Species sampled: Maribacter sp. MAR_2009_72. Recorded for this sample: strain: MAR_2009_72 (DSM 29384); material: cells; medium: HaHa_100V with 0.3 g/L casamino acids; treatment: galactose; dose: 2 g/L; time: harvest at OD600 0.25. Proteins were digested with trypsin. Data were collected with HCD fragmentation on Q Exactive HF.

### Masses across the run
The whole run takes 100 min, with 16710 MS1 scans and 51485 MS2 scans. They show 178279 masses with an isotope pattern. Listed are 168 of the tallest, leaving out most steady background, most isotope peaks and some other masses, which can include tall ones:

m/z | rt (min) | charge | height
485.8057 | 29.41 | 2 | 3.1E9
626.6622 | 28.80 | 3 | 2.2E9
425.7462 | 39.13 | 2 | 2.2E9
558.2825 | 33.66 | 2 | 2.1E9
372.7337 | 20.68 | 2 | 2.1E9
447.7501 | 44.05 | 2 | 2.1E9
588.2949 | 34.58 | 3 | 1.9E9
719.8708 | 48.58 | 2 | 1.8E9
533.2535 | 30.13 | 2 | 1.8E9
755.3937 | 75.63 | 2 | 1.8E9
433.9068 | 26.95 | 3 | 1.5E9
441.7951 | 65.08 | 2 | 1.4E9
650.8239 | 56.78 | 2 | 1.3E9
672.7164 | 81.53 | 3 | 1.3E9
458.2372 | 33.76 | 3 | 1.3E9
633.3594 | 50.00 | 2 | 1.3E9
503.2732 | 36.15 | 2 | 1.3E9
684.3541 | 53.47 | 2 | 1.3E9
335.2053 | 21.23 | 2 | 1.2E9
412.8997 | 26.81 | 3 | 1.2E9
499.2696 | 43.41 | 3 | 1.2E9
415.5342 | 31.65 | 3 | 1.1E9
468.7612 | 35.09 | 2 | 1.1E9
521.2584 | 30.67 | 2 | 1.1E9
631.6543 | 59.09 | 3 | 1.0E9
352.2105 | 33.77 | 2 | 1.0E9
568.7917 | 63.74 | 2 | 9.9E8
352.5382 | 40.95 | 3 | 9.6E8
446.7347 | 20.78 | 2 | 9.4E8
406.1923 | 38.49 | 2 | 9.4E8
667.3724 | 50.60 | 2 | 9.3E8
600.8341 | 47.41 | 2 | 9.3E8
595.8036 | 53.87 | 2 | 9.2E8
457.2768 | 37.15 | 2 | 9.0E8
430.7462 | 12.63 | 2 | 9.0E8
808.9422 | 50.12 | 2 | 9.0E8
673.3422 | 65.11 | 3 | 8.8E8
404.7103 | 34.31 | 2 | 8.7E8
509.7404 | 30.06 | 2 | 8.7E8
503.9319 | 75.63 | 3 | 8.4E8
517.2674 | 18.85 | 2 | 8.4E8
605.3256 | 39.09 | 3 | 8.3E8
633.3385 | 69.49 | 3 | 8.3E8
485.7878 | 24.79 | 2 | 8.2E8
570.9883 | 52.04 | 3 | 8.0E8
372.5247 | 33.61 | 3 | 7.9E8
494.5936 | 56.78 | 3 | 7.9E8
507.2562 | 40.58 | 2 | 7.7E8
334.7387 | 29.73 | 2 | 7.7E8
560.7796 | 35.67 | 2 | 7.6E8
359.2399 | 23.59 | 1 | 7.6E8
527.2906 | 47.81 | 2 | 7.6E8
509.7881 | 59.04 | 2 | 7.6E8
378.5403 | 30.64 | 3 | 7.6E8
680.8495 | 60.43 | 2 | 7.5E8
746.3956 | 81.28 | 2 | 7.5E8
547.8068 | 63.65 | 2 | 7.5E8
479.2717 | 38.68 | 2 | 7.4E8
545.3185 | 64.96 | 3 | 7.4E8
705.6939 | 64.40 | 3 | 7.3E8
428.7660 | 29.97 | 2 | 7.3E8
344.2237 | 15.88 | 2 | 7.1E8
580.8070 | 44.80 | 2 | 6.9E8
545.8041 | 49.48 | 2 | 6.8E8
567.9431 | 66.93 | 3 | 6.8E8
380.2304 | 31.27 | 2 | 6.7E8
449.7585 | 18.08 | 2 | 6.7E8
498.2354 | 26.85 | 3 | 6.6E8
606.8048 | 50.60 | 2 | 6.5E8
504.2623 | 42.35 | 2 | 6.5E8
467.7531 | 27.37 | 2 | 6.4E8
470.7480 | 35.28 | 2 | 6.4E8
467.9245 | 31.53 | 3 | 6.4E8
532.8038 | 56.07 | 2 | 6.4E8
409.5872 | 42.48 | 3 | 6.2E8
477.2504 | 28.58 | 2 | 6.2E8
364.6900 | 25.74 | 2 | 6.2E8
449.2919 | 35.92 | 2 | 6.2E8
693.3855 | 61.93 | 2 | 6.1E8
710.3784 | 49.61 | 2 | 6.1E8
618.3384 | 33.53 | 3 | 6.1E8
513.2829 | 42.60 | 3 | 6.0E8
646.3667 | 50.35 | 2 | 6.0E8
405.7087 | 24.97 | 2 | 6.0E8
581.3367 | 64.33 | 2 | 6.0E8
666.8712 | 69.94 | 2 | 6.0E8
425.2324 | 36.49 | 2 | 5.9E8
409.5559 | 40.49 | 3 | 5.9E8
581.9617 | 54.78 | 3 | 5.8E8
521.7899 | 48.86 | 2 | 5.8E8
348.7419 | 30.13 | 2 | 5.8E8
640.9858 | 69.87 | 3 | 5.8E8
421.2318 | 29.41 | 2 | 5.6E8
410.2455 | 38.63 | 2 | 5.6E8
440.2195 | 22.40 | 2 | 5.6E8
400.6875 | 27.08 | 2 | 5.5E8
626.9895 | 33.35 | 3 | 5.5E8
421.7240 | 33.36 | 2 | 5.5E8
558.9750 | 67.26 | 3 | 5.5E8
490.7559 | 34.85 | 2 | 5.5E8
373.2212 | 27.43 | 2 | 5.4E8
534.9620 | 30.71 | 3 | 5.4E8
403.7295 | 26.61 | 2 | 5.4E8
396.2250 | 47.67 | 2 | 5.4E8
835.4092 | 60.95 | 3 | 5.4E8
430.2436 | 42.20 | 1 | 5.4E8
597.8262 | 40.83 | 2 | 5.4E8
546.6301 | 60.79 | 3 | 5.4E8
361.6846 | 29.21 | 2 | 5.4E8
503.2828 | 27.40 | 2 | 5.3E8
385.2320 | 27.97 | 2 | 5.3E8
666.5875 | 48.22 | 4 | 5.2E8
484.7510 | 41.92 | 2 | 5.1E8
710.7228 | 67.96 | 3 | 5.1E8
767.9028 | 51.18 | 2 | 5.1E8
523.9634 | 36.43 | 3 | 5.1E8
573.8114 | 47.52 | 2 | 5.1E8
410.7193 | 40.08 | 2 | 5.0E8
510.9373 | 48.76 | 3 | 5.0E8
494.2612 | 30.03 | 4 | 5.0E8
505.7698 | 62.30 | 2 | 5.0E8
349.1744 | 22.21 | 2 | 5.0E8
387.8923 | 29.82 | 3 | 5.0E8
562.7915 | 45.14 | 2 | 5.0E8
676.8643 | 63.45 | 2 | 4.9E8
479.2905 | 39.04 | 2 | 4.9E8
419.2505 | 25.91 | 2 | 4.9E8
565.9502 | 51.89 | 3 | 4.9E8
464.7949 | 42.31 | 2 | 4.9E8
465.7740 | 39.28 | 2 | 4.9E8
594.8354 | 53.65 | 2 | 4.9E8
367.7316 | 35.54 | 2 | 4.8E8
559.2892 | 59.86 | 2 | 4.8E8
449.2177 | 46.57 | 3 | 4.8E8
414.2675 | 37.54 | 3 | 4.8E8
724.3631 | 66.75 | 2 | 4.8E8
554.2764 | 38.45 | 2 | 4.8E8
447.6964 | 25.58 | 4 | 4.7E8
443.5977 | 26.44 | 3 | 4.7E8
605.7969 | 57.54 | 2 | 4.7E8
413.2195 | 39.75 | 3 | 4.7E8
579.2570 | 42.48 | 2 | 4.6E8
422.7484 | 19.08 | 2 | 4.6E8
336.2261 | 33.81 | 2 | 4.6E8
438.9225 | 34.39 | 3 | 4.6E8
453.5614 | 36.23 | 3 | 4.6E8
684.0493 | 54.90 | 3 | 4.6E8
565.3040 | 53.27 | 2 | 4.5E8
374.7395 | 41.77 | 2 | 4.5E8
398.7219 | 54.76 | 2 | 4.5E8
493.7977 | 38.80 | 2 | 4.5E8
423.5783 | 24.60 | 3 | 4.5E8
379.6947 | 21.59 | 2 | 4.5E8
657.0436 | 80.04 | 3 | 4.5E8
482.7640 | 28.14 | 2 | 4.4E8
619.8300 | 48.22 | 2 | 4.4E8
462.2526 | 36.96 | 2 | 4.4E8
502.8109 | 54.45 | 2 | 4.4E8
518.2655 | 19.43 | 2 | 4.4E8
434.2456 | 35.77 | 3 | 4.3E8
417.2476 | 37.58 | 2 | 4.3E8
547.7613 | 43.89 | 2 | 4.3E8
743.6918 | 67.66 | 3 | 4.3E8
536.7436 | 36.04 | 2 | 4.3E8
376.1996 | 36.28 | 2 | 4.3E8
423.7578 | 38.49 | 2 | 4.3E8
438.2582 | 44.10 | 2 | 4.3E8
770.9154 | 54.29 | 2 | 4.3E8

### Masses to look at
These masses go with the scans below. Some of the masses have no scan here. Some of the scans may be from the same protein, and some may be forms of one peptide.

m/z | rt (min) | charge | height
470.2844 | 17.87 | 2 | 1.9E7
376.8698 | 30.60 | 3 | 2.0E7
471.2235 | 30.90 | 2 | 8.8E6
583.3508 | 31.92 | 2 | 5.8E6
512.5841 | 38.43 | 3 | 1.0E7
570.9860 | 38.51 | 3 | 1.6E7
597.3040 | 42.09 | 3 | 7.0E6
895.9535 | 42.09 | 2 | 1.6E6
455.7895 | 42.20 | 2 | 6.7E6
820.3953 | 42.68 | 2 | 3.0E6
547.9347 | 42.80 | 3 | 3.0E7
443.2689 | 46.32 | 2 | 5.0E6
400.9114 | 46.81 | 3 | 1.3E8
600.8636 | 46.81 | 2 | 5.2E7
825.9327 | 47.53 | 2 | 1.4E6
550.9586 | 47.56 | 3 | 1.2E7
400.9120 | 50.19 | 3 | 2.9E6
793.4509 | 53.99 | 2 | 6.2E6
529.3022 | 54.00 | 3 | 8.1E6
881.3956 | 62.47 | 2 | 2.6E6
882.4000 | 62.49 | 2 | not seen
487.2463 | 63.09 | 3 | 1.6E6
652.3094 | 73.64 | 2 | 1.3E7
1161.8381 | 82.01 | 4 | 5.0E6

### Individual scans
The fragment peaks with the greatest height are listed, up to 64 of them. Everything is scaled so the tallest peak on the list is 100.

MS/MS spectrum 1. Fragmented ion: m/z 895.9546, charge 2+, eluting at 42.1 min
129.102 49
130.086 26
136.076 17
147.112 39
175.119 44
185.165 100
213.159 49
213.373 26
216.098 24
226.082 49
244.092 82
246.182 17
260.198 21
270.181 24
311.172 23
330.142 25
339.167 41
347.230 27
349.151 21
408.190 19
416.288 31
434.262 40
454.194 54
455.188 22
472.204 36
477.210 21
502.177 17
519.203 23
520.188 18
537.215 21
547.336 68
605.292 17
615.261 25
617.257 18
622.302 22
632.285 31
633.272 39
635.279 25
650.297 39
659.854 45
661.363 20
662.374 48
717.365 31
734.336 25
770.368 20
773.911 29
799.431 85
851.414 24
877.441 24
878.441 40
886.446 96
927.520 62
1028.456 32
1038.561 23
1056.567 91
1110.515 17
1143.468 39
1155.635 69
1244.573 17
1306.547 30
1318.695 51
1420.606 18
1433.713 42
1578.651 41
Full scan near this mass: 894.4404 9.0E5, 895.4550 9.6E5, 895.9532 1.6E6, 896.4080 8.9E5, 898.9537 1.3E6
Ion assignments: 147.112 y1+; 260.198 y2+; 347.230 y3+; 434.262 y4+; 547.336 y5+; 662.374 y6+; 799.431 y7+; 927.520 y8+; 1056.567 y9+; 1155.635 y10+; 1318.695 y11+; 659.854 y11++; 1433.713 y12+; 717.365 y12++; 773.911 y13++; 244.092 b2+; 472.204 b4+; 635.279 b5+; 734.336 b6+; 129.102 y1-H2O+; 130.086 y1-NH3+; 1038.561 y9-H2O+; 226.082 b2-H2O+; 339.167 b3-H2O+; 454.194 b4-H2O+; 617.257 b5-H2O+; 1110.515 b9-H2O+; 216.098 a2+; 886.446 parent-H2O++; 136.076 imm(Y)
Candidate sequences: {"ENLDYVEKHDLSSLK selected as M+1": 0.99}

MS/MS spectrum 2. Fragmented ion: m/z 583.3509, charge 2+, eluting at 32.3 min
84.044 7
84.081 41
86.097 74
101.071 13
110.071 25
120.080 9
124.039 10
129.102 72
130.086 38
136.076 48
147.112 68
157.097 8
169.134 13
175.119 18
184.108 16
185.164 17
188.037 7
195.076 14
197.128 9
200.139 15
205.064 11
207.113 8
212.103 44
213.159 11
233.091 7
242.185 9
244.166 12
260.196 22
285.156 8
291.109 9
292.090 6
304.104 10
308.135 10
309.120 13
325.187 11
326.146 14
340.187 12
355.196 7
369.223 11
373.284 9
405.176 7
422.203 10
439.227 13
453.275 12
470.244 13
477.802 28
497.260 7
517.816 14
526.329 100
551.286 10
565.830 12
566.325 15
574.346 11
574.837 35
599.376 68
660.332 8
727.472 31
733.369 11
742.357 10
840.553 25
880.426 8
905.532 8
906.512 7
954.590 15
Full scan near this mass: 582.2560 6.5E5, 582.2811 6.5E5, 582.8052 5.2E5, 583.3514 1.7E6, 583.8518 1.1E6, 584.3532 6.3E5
Ion assignments: 147.112 y1+; 260.196 y2+; 373.284 y3+; 599.376 y5+; 727.472 y6+; 840.553 y7+; 954.590 y8+; 477.802 y8++; 526.329 y9++; 212.103 b2+; 326.146 b3+; 439.227 b4+; 906.512 b8+; 129.102 y1-H2O+; 130.086 y1-NH3+; 242.185 y2-H2O+; 517.816 y9-NH3++; 195.076 b2-NH3+; 308.135 b3-H2O+; 309.120 b3-NH3+; 422.203 b4-NH3+; 184.108 a2+; 574.346 parent-H2O++; 574.837 parent-NH3++; 325.187 PNL internal; 340.187 PEL internal; 355.196 KPE internal; 84.044 imm(E-H2O); 84.081 imm(K-NH3); 86.097 imm(L/I)
Candidate sequences: {"NPNLKPELLK": 0.99}

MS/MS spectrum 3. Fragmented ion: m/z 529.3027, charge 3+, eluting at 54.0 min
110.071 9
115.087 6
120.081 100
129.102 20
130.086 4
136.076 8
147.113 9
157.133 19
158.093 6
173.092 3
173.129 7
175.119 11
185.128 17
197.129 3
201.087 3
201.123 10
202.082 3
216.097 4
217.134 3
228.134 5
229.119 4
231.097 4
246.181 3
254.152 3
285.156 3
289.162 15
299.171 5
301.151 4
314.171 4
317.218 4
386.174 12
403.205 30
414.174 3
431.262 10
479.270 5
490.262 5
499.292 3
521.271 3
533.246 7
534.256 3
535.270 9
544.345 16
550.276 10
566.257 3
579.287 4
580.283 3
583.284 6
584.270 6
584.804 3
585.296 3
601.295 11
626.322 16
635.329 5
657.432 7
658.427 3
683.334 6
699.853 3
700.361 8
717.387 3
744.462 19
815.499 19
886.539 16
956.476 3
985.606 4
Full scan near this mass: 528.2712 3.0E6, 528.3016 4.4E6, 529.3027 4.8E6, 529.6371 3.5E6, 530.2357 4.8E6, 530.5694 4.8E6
Ion assignments: 147.113 y1+; 246.181 y2+; 317.218 y3+; 431.262 y4+; 544.345 y5+; 657.432 y6+; 744.462 y7+; 815.499 y8+; 886.539 y9+; 985.606 y10+; 185.128 b2+; 601.295 b6+; 700.361 b7+; 129.102 y1-H2O+; 130.086 y1-NH3+; 254.152 b3-H2O+; 583.284 b6-H2O+; 584.270 b6-NH3+; 683.334 b7-NH3+; 157.133 a2+; 285.156 NAV internal; 299.171 QVA internal
Candidate sequences: {"LASNSQVAASLINAVK": 0.99}

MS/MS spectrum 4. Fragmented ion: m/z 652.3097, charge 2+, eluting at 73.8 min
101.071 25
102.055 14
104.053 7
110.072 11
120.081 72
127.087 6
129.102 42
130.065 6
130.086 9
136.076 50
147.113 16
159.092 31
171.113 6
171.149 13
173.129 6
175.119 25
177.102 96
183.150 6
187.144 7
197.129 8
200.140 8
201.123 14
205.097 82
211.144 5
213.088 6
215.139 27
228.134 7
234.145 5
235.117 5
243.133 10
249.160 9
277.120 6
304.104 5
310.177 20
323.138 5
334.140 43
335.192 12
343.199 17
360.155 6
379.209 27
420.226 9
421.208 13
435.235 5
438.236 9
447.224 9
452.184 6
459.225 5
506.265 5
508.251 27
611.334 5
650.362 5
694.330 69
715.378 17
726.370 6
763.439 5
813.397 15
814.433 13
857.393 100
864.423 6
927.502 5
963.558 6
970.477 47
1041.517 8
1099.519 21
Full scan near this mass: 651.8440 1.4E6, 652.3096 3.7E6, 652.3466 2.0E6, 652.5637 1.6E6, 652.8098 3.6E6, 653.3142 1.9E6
Ion assignments: 175.119 y1+; 379.209 y3+; 508.251 y4+; 694.330 y5+; 857.393 y6+; 970.477 y7+; 1099.519 y8+; 205.097 b2+; 334.140 b3+; 447.224 b4+; 177.102 a2+; 215.139 EL-CO internal; 243.133 EL internal; 277.120 FE internal; 102.055 imm(E); 120.081 imm(F); 136.076 imm(Y); 159.092 imm(W)
Candidate sequences: {"GFELYWEGFR": 0.99}
Source protein: SusD family protein (SAMN05192545_2580, A0ABY0UQ38, Maribacter dokdonensis)
Probably mixed in: NLKPDFVVDISDYITSK (3+, m/z 652.01): 147.113 y1+; 228.134 b2+; 234.145 y2+; 335.192 y3+; 715.378 b6+; 726.370 y6+; 813.397 y7+

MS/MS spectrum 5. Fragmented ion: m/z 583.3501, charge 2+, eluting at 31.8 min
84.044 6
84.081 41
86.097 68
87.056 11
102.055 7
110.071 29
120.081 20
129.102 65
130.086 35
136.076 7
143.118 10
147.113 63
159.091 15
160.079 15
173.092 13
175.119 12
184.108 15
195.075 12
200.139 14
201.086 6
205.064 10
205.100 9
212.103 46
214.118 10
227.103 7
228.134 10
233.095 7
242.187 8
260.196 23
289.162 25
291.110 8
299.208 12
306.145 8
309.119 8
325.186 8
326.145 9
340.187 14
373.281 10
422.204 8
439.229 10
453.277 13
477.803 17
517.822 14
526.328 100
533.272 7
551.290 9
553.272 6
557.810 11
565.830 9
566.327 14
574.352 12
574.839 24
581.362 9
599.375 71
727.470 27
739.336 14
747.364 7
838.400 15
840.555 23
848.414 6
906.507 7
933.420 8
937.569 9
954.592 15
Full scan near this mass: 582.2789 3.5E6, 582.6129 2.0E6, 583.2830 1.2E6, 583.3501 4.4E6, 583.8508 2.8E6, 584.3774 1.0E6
Same precursor as scan 2. Shared peaks include that scan's y2+, y3+, y5+, y6+, y7+, y8+, y8++ and y9++.
Ion assignments: 147.113 y1+; 260.196 y2+; 373.281 y3+; 599.375 y5+; 727.470 y6+; 840.555 y7+; 954.592 y8+; 477.803 y8++; 526.328 y9++; 212.103 b2+; 326.145 b3+; 439.229 b4+; 906.507 b8+; 129.102 y1-H2O+; 130.086 y1-NH3+; 242.187 y2-H2O+; 581.362 y5-H2O+; 937.569 y8-NH3+; 195.075 b2-NH3+; 309.119 b3-NH3+; 422.204 b4-NH3+; 87.056 a1+; 184.108 a2+; 574.839 parent-NH3++; 200.139 NL-CO internal; 227.103 PE internal; 228.134 NL internal; 325.186 PNL internal; 340.187 PEL internal; 84.044 imm(E-H2O); 84.081 imm(K-NH3); 86.097 imm(L/I); 102.055 imm(E)
Candidate sequences: {"NPNLKPELLK": 0.99}

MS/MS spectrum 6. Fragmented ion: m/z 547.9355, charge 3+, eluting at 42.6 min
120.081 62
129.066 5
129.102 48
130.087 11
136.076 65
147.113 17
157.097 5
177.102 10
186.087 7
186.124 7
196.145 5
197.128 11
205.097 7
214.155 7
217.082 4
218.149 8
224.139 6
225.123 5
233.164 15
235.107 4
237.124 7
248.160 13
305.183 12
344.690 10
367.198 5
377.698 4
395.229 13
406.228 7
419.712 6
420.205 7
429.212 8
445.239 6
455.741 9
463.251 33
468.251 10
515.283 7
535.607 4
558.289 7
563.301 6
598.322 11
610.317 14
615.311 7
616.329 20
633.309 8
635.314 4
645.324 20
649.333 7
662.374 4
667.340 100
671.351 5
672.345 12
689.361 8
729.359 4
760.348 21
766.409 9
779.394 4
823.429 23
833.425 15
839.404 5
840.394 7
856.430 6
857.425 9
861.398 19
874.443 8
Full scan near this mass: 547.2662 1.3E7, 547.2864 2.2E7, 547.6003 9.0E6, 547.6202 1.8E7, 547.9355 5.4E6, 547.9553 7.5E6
Ion assignments: 147.113 y1+; 248.160 y2+; 395.229 y3+; 558.289 y4+; 645.324 y5+; 760.348 y6+; 861.398 y7+; 515.283 b5+; 616.329 b6+; 779.394 b7+; 129.102 y1-H2O+; 130.087 y1-NH3+; 598.322 b6-H2O+; 120.081 imm(F); 136.076 imm(Y)
Candidate sequences: {"SGKLETYTDSYFTK selected as M+2": 0.99}

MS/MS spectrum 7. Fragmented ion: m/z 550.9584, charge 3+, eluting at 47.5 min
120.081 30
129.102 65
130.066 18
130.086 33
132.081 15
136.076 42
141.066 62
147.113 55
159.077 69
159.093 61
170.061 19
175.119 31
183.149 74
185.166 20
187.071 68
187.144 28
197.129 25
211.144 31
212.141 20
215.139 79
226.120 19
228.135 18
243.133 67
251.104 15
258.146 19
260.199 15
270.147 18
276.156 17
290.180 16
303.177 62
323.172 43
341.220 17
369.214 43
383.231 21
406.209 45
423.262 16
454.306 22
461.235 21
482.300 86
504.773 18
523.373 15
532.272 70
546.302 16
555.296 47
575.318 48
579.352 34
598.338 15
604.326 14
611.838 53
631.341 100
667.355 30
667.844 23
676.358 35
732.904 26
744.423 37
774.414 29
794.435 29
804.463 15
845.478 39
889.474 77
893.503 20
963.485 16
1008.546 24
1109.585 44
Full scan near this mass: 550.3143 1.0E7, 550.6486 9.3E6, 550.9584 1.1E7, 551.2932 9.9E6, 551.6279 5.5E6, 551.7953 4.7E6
Ion assignments: 147.113 y1+; 260.199 y2+; 423.262 y3+; 794.435 y6+; 893.503 y7+; 1008.546 y8+; 504.773 y8++; 1109.585 y9+; 555.296 y9++; 611.838 y10++; 676.358 y11++; 732.904 y12++; 187.071 b2+; 129.102 y1-H2O+; 130.086 y1-NH3+; 667.355 y11-H2O++; 667.844 y11-NH3++; 159.077 a2+; 136.076 imm(Y)
Candidate sequences: {"GELEITDVNKEYLK": 0.99}
Probably mixed in: LPTAVPPQTLVANAEK (3+, m/z 550.31): 211.144 b2+; 276.156 y2+; 383.231 b4+; 461.235 y4+; 482.300 b5+; 532.272 y5+; 579.352 b6+; 631.341 y6+; 744.423 y7+; 804.463 b8+; 845.478 y8+

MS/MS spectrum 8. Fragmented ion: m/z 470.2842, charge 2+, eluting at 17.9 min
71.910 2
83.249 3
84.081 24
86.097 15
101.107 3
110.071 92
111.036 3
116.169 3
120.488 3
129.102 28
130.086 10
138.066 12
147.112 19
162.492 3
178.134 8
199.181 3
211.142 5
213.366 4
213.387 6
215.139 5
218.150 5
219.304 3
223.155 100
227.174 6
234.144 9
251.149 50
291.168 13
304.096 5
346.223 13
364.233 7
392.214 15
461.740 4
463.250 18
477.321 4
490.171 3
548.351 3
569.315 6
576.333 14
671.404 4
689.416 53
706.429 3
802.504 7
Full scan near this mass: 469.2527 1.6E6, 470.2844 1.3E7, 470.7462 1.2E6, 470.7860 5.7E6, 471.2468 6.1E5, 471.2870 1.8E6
Ion assignments: 147.112 y1+; 234.144 y2+; 291.168 y3+; 392.214 y4+; 463.250 y5+; 576.333 y6+; 689.416 y7+; 802.504 y8+; 251.149 b2+; 364.233 b3+; 477.321 b4+; 548.351 b5+; 706.429 b7+; 129.102 y1-H2O+; 130.086 y1-NH3+; 671.404 y7-H2O+; 346.223 b3-H2O+; 223.155 a2+; 199.181 II-CO internal; 227.174 II internal; 84.081 imm(K-NH3); 86.097 imm(L/I); 101.107 imm(K); 110.071 imm(H)
Candidate sequences: {"HIIIATGSK": 0.99}

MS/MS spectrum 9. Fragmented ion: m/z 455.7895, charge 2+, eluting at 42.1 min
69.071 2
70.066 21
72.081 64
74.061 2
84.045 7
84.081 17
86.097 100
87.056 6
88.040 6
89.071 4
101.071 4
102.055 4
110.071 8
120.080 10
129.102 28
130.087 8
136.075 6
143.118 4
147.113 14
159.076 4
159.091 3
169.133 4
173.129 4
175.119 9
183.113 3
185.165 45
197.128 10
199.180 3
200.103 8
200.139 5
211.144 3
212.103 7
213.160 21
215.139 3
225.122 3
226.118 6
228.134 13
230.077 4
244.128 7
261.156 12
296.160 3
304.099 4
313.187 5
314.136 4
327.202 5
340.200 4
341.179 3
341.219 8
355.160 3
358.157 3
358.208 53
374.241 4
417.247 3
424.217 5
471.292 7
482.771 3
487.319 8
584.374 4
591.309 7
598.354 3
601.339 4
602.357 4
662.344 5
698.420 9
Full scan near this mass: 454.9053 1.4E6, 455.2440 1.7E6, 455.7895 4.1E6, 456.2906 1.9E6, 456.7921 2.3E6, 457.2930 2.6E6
Ion assignments: 147.113 y1+; 261.156 y2+; 358.208 y3+; 471.292 y4+; 584.374 y5+; 698.420 y6+; 213.160 b2+; 327.202 b3+; 129.102 y1-H2O+; 130.087 y1-NH3+; 244.128 y2-NH3+; 340.200 y3-H2O+; 341.179 y3-NH3+; 185.165 a2+; 200.139 LN-CO internal; 211.144 IP internal; 212.103 PN internal; 228.134 LN internal; 341.219 LNL internal; 70.066 imm(P); 72.081 imm(V); 84.081 imm(K-NH3); 86.097 imm(L/I); 87.056 imm(N)
Candidate sequences: {"VLNLIPNK": 0.99}

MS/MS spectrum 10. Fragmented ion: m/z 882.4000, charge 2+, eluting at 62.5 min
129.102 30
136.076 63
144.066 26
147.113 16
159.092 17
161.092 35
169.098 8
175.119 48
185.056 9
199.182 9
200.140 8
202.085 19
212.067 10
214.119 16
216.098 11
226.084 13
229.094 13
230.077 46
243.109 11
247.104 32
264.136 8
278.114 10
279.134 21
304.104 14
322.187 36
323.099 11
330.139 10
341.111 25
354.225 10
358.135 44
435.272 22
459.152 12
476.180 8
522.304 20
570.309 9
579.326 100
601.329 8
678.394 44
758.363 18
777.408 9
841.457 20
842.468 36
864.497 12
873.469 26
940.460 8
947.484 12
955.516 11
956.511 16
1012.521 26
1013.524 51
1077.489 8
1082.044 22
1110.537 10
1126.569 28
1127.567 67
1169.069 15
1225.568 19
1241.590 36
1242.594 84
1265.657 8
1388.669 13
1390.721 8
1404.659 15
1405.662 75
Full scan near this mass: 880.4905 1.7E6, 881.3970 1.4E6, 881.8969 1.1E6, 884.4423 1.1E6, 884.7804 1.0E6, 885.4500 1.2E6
Ion assignments: 175.119 y1+; 322.187 y2+; 435.272 y3+; 522.304 y4+; 579.326 y5+; 678.394 y6+; 841.457 y7+; 1012.521 y9+; 1126.569 y10+; 1241.590 y11+; 1404.659 y12+; 230.077 b2+; 358.135 b3+; 212.067 b2-H2O+; 341.111 b3-NH3+; 202.085 a2+; 330.139 a3+; 243.109 NQ internal; 278.114 NY internal; 136.076 imm(Y); 842.468 y7+ 13C; 1013.524 y9+ 13C; 1127.567 y10+ 13C; 1242.594 y11+ 13C; 1405.662 y12+ 13C
Candidate sequences: {"DNQYDNGNYVGSIFR selected as M+2": 0.98}

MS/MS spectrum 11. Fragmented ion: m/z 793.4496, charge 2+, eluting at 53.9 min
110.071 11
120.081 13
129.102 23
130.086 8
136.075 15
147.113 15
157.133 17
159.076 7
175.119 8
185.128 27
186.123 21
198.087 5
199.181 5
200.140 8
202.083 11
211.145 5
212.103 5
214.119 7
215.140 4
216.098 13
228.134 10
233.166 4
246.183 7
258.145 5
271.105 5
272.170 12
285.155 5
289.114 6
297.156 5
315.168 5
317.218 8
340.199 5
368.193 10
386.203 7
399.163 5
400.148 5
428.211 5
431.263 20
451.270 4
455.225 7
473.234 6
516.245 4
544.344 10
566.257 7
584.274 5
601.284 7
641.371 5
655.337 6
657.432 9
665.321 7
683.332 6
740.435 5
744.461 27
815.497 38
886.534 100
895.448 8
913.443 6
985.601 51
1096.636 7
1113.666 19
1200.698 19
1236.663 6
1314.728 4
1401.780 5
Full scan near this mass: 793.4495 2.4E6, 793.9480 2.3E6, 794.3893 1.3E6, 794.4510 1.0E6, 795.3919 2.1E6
Same neutral mass as scan 3, in a different charge state and at about the same time. Recurring here: that scan's y3+, y4+, y5+, y6+, y7+, y8+, y9+ and y10+.
Ion assignments: 147.113 y1+; 246.183 y2+; 317.218 y3+; 431.263 y4+; 544.344 y5+; 657.432 y6+; 744.461 y7+; 815.497 y8+; 886.534 y9+; 985.601 y10+; 1113.666 y11+; 1200.698 y12+; 1314.728 y13+; 1401.780 y14+; 185.128 b2+; 386.203 b4+; 473.234 b5+; 129.102 y1-H2O+; 130.086 y1-NH3+; 1096.636 y11-NH3+; 368.193 b4-H2O+; 455.225 b5-H2O+; 683.332 b7-NH3+; 157.133 a2+; 159.076 AS internal; 198.087 SQ-H2O internal; 200.140 QV-CO internal; 202.083 SN internal; 216.098 SQ internal; 228.134 QV internal; 271.105 SNS-H2O internal; 285.155 NAV internal; 289.114 SNS internal; 297.156 SQV-H2O internal; 315.168 SQV internal
Candidate sequences: {"LASNSQVAASLINAVK": 0.99}

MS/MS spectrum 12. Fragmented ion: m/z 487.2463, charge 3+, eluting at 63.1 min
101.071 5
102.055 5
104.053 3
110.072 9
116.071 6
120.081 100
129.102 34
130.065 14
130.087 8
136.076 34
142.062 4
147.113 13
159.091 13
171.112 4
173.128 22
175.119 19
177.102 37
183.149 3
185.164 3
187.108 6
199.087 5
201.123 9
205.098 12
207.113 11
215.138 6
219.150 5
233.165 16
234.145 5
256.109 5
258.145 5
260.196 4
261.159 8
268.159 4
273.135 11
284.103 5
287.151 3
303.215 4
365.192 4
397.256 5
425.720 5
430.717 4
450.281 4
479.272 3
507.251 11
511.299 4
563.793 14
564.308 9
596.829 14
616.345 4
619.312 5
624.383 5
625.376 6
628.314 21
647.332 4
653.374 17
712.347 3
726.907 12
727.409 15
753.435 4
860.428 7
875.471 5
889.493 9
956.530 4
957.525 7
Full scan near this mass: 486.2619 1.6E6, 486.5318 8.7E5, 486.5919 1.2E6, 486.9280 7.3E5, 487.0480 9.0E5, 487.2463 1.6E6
Ion assignments: 175.119 y1+; 268.159 y4++; 425.720 y6++; 507.251 y7++; 563.793 y8++; 628.314 y9++; 205.098 b2+; 647.332 y5-NH3+; 619.312 y9-H2O++; 177.102 a2+; 102.055 imm(E); 120.081 imm(F); 136.076 imm(Y); 159.091 imm(W)
Candidate sequences: {"GFELYWEGFRR": 0.90}
Source protein: SusD family protein (SAMN05192545_2580, A0ABY0UQ38, Maribacter dokdonensis)

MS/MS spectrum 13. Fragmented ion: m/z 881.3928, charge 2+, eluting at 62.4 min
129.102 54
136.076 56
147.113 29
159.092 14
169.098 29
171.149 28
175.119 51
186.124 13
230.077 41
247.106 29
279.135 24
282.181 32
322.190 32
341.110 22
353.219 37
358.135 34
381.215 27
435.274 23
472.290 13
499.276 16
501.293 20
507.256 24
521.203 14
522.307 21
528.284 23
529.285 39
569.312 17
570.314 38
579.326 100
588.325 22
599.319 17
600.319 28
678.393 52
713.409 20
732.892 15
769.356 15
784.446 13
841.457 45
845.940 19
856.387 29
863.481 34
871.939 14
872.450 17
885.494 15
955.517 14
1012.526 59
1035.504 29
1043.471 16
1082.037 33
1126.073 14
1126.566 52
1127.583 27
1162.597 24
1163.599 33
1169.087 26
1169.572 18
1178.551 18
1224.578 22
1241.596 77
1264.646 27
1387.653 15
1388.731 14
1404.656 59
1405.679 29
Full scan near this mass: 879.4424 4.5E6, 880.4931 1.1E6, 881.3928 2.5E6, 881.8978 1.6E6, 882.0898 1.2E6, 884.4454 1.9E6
Ion assignments: 175.119 y1+; 322.190 y2+; 435.274 y3+; 522.307 y4+; 579.326 y5+; 678.393 y6+; 841.457 y7+; 955.517 y8+; 1012.526 y9+; 1126.566 y10+; 1241.596 y11+; 1404.656 y12+; 230.077 b2+; 358.135 b3+; 521.203 b4+; 1224.578 y11-NH3+; 1387.653 y12-NH3+; 341.110 b3-NH3+; 136.076 imm(Y)
Candidate sequences: {"DNQYDNGNYVGSIFR": 0.99}

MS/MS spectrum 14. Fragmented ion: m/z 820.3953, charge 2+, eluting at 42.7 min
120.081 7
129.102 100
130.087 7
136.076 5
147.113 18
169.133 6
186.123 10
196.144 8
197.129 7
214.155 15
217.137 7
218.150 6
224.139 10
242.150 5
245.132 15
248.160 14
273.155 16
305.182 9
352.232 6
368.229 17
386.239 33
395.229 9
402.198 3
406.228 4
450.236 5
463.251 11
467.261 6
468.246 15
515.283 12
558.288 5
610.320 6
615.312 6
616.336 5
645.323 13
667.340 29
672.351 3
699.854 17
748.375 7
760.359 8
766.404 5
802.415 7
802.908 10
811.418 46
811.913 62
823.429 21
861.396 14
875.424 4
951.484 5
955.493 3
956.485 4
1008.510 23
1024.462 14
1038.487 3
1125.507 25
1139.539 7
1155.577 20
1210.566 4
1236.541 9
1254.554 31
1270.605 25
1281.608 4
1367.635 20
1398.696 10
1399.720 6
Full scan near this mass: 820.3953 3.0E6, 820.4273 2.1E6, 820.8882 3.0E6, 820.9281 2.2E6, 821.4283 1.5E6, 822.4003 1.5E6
Ion assignments: 147.113 y1+; 248.160 y2+; 395.229 y3+; 558.288 y4+; 645.323 y5+; 760.359 y6+; 861.396 y7+; 1024.462 y8+; 1125.507 y9+; 1254.554 y10+; 1367.635 y11+; 748.375 y12++; 273.155 b3+; 386.239 b4+; 515.283 b5+; 616.336 b6+; 129.102 y1-H2O+; 130.087 y1-NH3+; 1236.541 y10-H2O+; 368.229 b4-H2O+; 120.081 imm(F); 136.076 imm(Y)
Candidate sequences: {"SGKLETYTDSYFTK": 0.99}
Probably mixed in: QLKDFGQGVGFGTSAK (2+, m/z 820.43): 218.150 y2+; 242.150 b2+; 305.182 y3+; 406.228 y4+; 463.251 y5+; 610.320 y6+; 667.340 y7+; 766.404 y8+; 823.429 y9+; 951.484 y10+; 1008.510 y11+; 1155.577 y12+; 1270.605 y13+; 1398.696 y14+

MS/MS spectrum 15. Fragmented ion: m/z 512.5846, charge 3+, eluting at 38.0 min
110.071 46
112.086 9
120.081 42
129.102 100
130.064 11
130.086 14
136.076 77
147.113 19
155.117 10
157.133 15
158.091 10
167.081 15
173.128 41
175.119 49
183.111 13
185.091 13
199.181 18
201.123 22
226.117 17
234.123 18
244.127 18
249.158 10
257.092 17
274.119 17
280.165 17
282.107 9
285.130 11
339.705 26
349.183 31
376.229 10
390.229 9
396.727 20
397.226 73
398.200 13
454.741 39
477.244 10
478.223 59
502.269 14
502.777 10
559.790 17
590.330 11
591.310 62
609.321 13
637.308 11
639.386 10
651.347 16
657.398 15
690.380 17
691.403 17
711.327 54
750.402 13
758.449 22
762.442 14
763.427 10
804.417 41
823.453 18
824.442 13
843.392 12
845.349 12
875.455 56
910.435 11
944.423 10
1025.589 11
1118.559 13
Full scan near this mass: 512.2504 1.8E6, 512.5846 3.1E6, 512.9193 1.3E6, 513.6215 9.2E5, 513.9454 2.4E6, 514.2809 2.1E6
Ion assignments: none made
Candidate sequences: unknown

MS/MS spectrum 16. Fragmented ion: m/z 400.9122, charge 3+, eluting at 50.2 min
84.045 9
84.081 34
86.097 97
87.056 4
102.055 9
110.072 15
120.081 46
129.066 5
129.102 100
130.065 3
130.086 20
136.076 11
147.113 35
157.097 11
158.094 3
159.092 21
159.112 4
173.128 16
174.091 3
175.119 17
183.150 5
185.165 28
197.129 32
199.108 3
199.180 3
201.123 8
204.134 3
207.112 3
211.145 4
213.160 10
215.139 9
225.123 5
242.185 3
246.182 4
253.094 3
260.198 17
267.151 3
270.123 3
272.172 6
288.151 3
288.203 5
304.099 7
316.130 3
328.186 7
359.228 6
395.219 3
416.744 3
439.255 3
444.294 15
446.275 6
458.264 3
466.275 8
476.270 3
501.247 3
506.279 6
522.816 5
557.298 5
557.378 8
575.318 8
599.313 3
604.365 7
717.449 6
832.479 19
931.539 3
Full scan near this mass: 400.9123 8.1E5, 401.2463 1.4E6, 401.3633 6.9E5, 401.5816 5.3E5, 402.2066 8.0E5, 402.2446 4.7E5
Ion assignments: 147.113 y1+; 260.198 y2+; 476.270 y4+; 604.365 y5+; 717.449 y6+; 359.228 y6++; 832.479 y7+; 416.744 y7++; 931.539 y8+; 466.275 y8++; 522.816 y9++; 157.097 b2+; 130.086 y1-NH3+; 458.264 y4-H2O+; 129.102 a2+; 242.185 a3+; 185.165 VL-CO internal; 197.129 TI-H2O internal; 213.160 VL internal; 215.139 TI internal; 328.186 LVD internal; 84.081 imm(K-NH3); 86.097 imm(L/I)
Candidate sequences: {"GVLVDIKDTIK": 0.99}

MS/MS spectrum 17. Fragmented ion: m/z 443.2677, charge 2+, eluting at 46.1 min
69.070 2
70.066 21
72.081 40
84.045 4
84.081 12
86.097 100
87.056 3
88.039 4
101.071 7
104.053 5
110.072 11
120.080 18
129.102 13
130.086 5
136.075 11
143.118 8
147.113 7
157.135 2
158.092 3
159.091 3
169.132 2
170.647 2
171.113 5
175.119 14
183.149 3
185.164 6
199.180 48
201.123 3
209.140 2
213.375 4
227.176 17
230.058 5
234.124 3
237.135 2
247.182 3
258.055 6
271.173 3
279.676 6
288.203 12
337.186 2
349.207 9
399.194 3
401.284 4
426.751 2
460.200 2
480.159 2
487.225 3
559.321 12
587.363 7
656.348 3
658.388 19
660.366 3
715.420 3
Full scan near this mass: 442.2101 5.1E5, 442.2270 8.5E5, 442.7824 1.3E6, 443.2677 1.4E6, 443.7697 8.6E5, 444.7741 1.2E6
Ion assignments: 175.119 y1+; 288.203 y2+; 401.284 y3+; 587.363 y4+; 715.420 y5+; 171.113 b2+; 158.092 y1-NH3+; 143.118 a2+; 271.173 a3+; 199.180 LL-CO internal; 227.176 LL internal; 72.081 imm(V); 84.045 imm(Q-NH3); 86.097 imm(L/I); 101.071 imm(Q); 159.091 imm(W)
Candidate sequences: {"VAQWLLR": 0.99}

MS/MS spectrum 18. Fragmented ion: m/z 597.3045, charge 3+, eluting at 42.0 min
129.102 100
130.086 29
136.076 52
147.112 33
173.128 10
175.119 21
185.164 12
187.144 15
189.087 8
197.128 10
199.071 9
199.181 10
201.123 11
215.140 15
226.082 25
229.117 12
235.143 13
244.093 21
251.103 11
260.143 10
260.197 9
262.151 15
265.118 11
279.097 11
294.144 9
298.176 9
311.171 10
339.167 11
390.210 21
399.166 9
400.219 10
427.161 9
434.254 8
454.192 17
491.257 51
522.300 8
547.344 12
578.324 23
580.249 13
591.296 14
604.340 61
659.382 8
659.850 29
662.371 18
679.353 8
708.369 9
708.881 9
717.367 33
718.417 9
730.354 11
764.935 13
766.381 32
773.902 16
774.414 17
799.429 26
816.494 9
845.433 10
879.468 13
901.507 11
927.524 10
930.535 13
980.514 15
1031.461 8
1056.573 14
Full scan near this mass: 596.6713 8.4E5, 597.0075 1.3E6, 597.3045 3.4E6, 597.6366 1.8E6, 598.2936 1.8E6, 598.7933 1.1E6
Ion assignments: 147.112 y1+; 260.197 y2+; 547.344 y5+; 662.371 y6+; 799.429 y7+; 400.219 y7++; 927.524 y8+; 1056.573 y9+; 578.324 y10++; 659.850 y11++; 717.367 y12++; 773.902 y13++; 244.093 b2+; 129.102 y1-H2O+; 130.086 y1-NH3+; 226.082 b2-H2O+; 339.167 b3-H2O+; 454.192 b4-H2O+; 591.296 parent-H2O+++; 136.076 imm(Y)
Candidate sequences: {"ENLDYVEKHDLSSLK": 0.99}

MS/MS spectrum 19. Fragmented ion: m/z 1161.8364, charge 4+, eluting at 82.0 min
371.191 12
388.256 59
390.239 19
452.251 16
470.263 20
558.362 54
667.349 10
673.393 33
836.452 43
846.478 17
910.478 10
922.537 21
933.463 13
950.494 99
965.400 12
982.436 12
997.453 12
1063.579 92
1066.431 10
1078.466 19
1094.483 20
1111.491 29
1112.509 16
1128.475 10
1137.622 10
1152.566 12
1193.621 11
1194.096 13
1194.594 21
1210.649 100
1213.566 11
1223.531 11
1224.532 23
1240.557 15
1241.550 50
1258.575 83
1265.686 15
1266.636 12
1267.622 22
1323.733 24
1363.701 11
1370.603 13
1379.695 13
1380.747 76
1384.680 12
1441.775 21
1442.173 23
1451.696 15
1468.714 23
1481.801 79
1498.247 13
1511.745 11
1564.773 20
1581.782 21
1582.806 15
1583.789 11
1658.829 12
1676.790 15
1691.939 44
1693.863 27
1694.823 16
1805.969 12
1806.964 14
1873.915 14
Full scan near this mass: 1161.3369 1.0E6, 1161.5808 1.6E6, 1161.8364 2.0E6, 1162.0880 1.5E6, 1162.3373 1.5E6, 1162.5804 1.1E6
Ion assignments: 388.256 y3+; 558.362 y5+; 673.393 y6+; 836.452 y7+; 950.494 y8+; 1063.579 y9+; 1210.649 y10+; 1323.733 y11+; 1380.747 y12+; 1481.801 y13+; 1691.939 y15+; 846.478 y15++; 1805.969 y16+; 390.239 b3+; 667.349 b5+; 1258.575 b10+; 1468.714 b12+; 933.463 y8-NH3+; 1193.621 y10-NH3+; 1094.483 b9-NH3+; 1240.557 b10-H2O+; 1241.550 b10-NH3+; 1451.696 b12-NH3+; 1564.773 b13-NH3+; 1806.964 y16+ 13C
Candidate sequences: {"LYLYNSENNFPLINQNTEQNNLEANPITGLFLNYDGILQK selected as M+2": 0.60, "LYLYNSENNFPLINQNTEQNNLEAN[+0.9840]PITGLFLNYDGILQK selected as M+1": 0.10, "something else": 0.30}
Deamidation and a 13C precursor both add about 1 Da.

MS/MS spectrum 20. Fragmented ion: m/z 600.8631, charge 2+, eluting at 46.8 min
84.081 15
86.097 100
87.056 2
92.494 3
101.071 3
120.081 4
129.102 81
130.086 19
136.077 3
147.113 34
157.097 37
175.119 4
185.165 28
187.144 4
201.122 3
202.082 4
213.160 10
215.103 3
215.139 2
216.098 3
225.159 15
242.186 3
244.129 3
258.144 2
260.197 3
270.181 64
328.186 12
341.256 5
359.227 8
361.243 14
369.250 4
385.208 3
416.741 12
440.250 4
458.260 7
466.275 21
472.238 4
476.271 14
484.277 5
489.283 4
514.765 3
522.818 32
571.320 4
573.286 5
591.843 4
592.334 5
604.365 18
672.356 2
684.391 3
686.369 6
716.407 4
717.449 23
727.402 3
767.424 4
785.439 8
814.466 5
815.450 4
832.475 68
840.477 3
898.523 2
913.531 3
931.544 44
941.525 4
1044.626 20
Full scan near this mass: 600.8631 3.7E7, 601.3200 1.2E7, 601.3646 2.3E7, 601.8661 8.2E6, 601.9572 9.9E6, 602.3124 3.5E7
The same neutral mass as scan 16, in a different charge state, but 3 min earlier. Shared peaks include that scan's y5+, y6+, y6++, y7+, y7++, y8+, y8++ and y9++.
Ion assignments: 147.113 y1+; 260.197 y2+; 361.243 y3+; 476.271 y4+; 604.365 y5+; 717.449 y6+; 359.227 y6++; 832.475 y7+; 416.741 y7++; 931.544 y8+; 466.275 y8++; 1044.626 y9+; 522.818 y9++; 157.097 b2+; 270.181 b3+; 369.250 b4+; 484.277 b5+; 840.477 b8+; 941.525 b9+; 130.086 y1-NH3+; 458.260 y4-H2O+; 814.466 y7-H2O+; 815.450 y7-NH3+; 913.531 y8-H2O+; 129.102 a2+; 242.186 a3+; 341.256 a4+; 185.165 VL-CO internal; 187.144 TI-CO internal; 213.160 VL internal; 215.103 VD internal; 215.139 TI internal; 244.129 KD internal; 328.186 LVD internal; 472.238 DIKD internal; 84.081 imm(K-NH3); 86.097 imm(L/I)
Candidate sequences: {"GVLVDIKDTIK": 0.99}

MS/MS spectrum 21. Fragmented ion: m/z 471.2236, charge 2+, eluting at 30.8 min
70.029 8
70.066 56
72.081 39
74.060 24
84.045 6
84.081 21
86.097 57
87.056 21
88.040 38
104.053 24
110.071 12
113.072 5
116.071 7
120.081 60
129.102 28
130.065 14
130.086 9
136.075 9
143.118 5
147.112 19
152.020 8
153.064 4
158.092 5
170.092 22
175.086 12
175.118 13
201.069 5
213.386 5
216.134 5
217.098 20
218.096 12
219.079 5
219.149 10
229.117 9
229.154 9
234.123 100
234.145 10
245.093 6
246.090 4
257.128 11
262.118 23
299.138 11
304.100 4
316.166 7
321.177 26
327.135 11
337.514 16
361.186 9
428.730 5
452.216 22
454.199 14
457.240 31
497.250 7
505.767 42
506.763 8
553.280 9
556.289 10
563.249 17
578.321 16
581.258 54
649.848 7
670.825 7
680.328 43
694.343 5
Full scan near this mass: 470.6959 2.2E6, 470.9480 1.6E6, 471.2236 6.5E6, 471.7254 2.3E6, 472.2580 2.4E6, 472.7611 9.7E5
Ion assignments: 147.112 y1+; 234.145 y2+; 321.177 y3+; 452.216 y4+; 581.258 y5+; 680.328 y6+; 262.118 b2+; 361.186 b3+; 129.102 y1-H2O+; 130.086 y1-NH3+; 216.134 y2-H2O+; 218.096 y4-NH3++; 563.249 y5-H2O+; 245.093 b2-NH3+; 87.056 a1+; 234.123 a2+; 201.069 MS-H2O internal; 219.079 MS internal; 229.117 VE internal; 72.081 imm(V); 84.045 imm(E-H2O); 84.081 imm(K-NH3); 104.053 imm(M); 120.081 imm(F)
Candidate sequences: {"NFVEMSSK": 0.99}

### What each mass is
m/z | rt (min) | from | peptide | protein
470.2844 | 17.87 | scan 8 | HIIIATGSK | -
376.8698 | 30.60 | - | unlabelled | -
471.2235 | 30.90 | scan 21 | NFVEMSSK | -
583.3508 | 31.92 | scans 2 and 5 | NPNLKPELLK | -
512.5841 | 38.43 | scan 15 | unlabelled | -
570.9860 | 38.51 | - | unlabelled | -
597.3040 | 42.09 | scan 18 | ENLDYVEKHDLSSLK | -
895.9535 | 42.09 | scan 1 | ENLDYVEKHDLSSLK selected as M+1 | -
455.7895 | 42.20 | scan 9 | VLNLIPNK | -
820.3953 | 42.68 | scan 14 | SGKLETYTDSYFTK | -
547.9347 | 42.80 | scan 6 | SGKLETYTDSYFTK selected as M+2 | -
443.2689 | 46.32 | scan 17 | VAQWLLR | -
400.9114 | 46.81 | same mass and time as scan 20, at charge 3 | GVLVDIKDTIK | -
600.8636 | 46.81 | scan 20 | GVLVDIKDTIK | -
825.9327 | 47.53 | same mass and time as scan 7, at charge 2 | GELEITDVNKEYLK | -
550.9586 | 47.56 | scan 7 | GELEITDVNKEYLK | -
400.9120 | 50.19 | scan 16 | GVLVDIKDTIK | -
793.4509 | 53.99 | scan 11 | LASNSQVAASLINAVK | -
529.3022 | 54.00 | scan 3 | LASNSQVAASLINAVK | -
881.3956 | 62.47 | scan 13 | DNQYDNGNYVGSIFR | -
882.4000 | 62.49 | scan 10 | DNQYDNGNYVGSIFR selected as M+2 | -
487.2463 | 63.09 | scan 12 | GFELYWEGFRR | SusD family protein (A0ABY0UQ38)
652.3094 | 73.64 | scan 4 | GFELYWEGFR | SusD family protein (A0ABY0UQ38)
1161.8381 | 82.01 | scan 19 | LYLYNSENNFPLINQNTEQNNLEANPITGLFLNYDGILQK selected as M+2 (uncertain) | -

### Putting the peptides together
- Scans 4 and 12: 2 peptides of SusD family protein (SAMN05192545_2580, A0ABY0UQ38, Maribacter dokdonensis). These scans cover residues 526-536 of its 585 residues.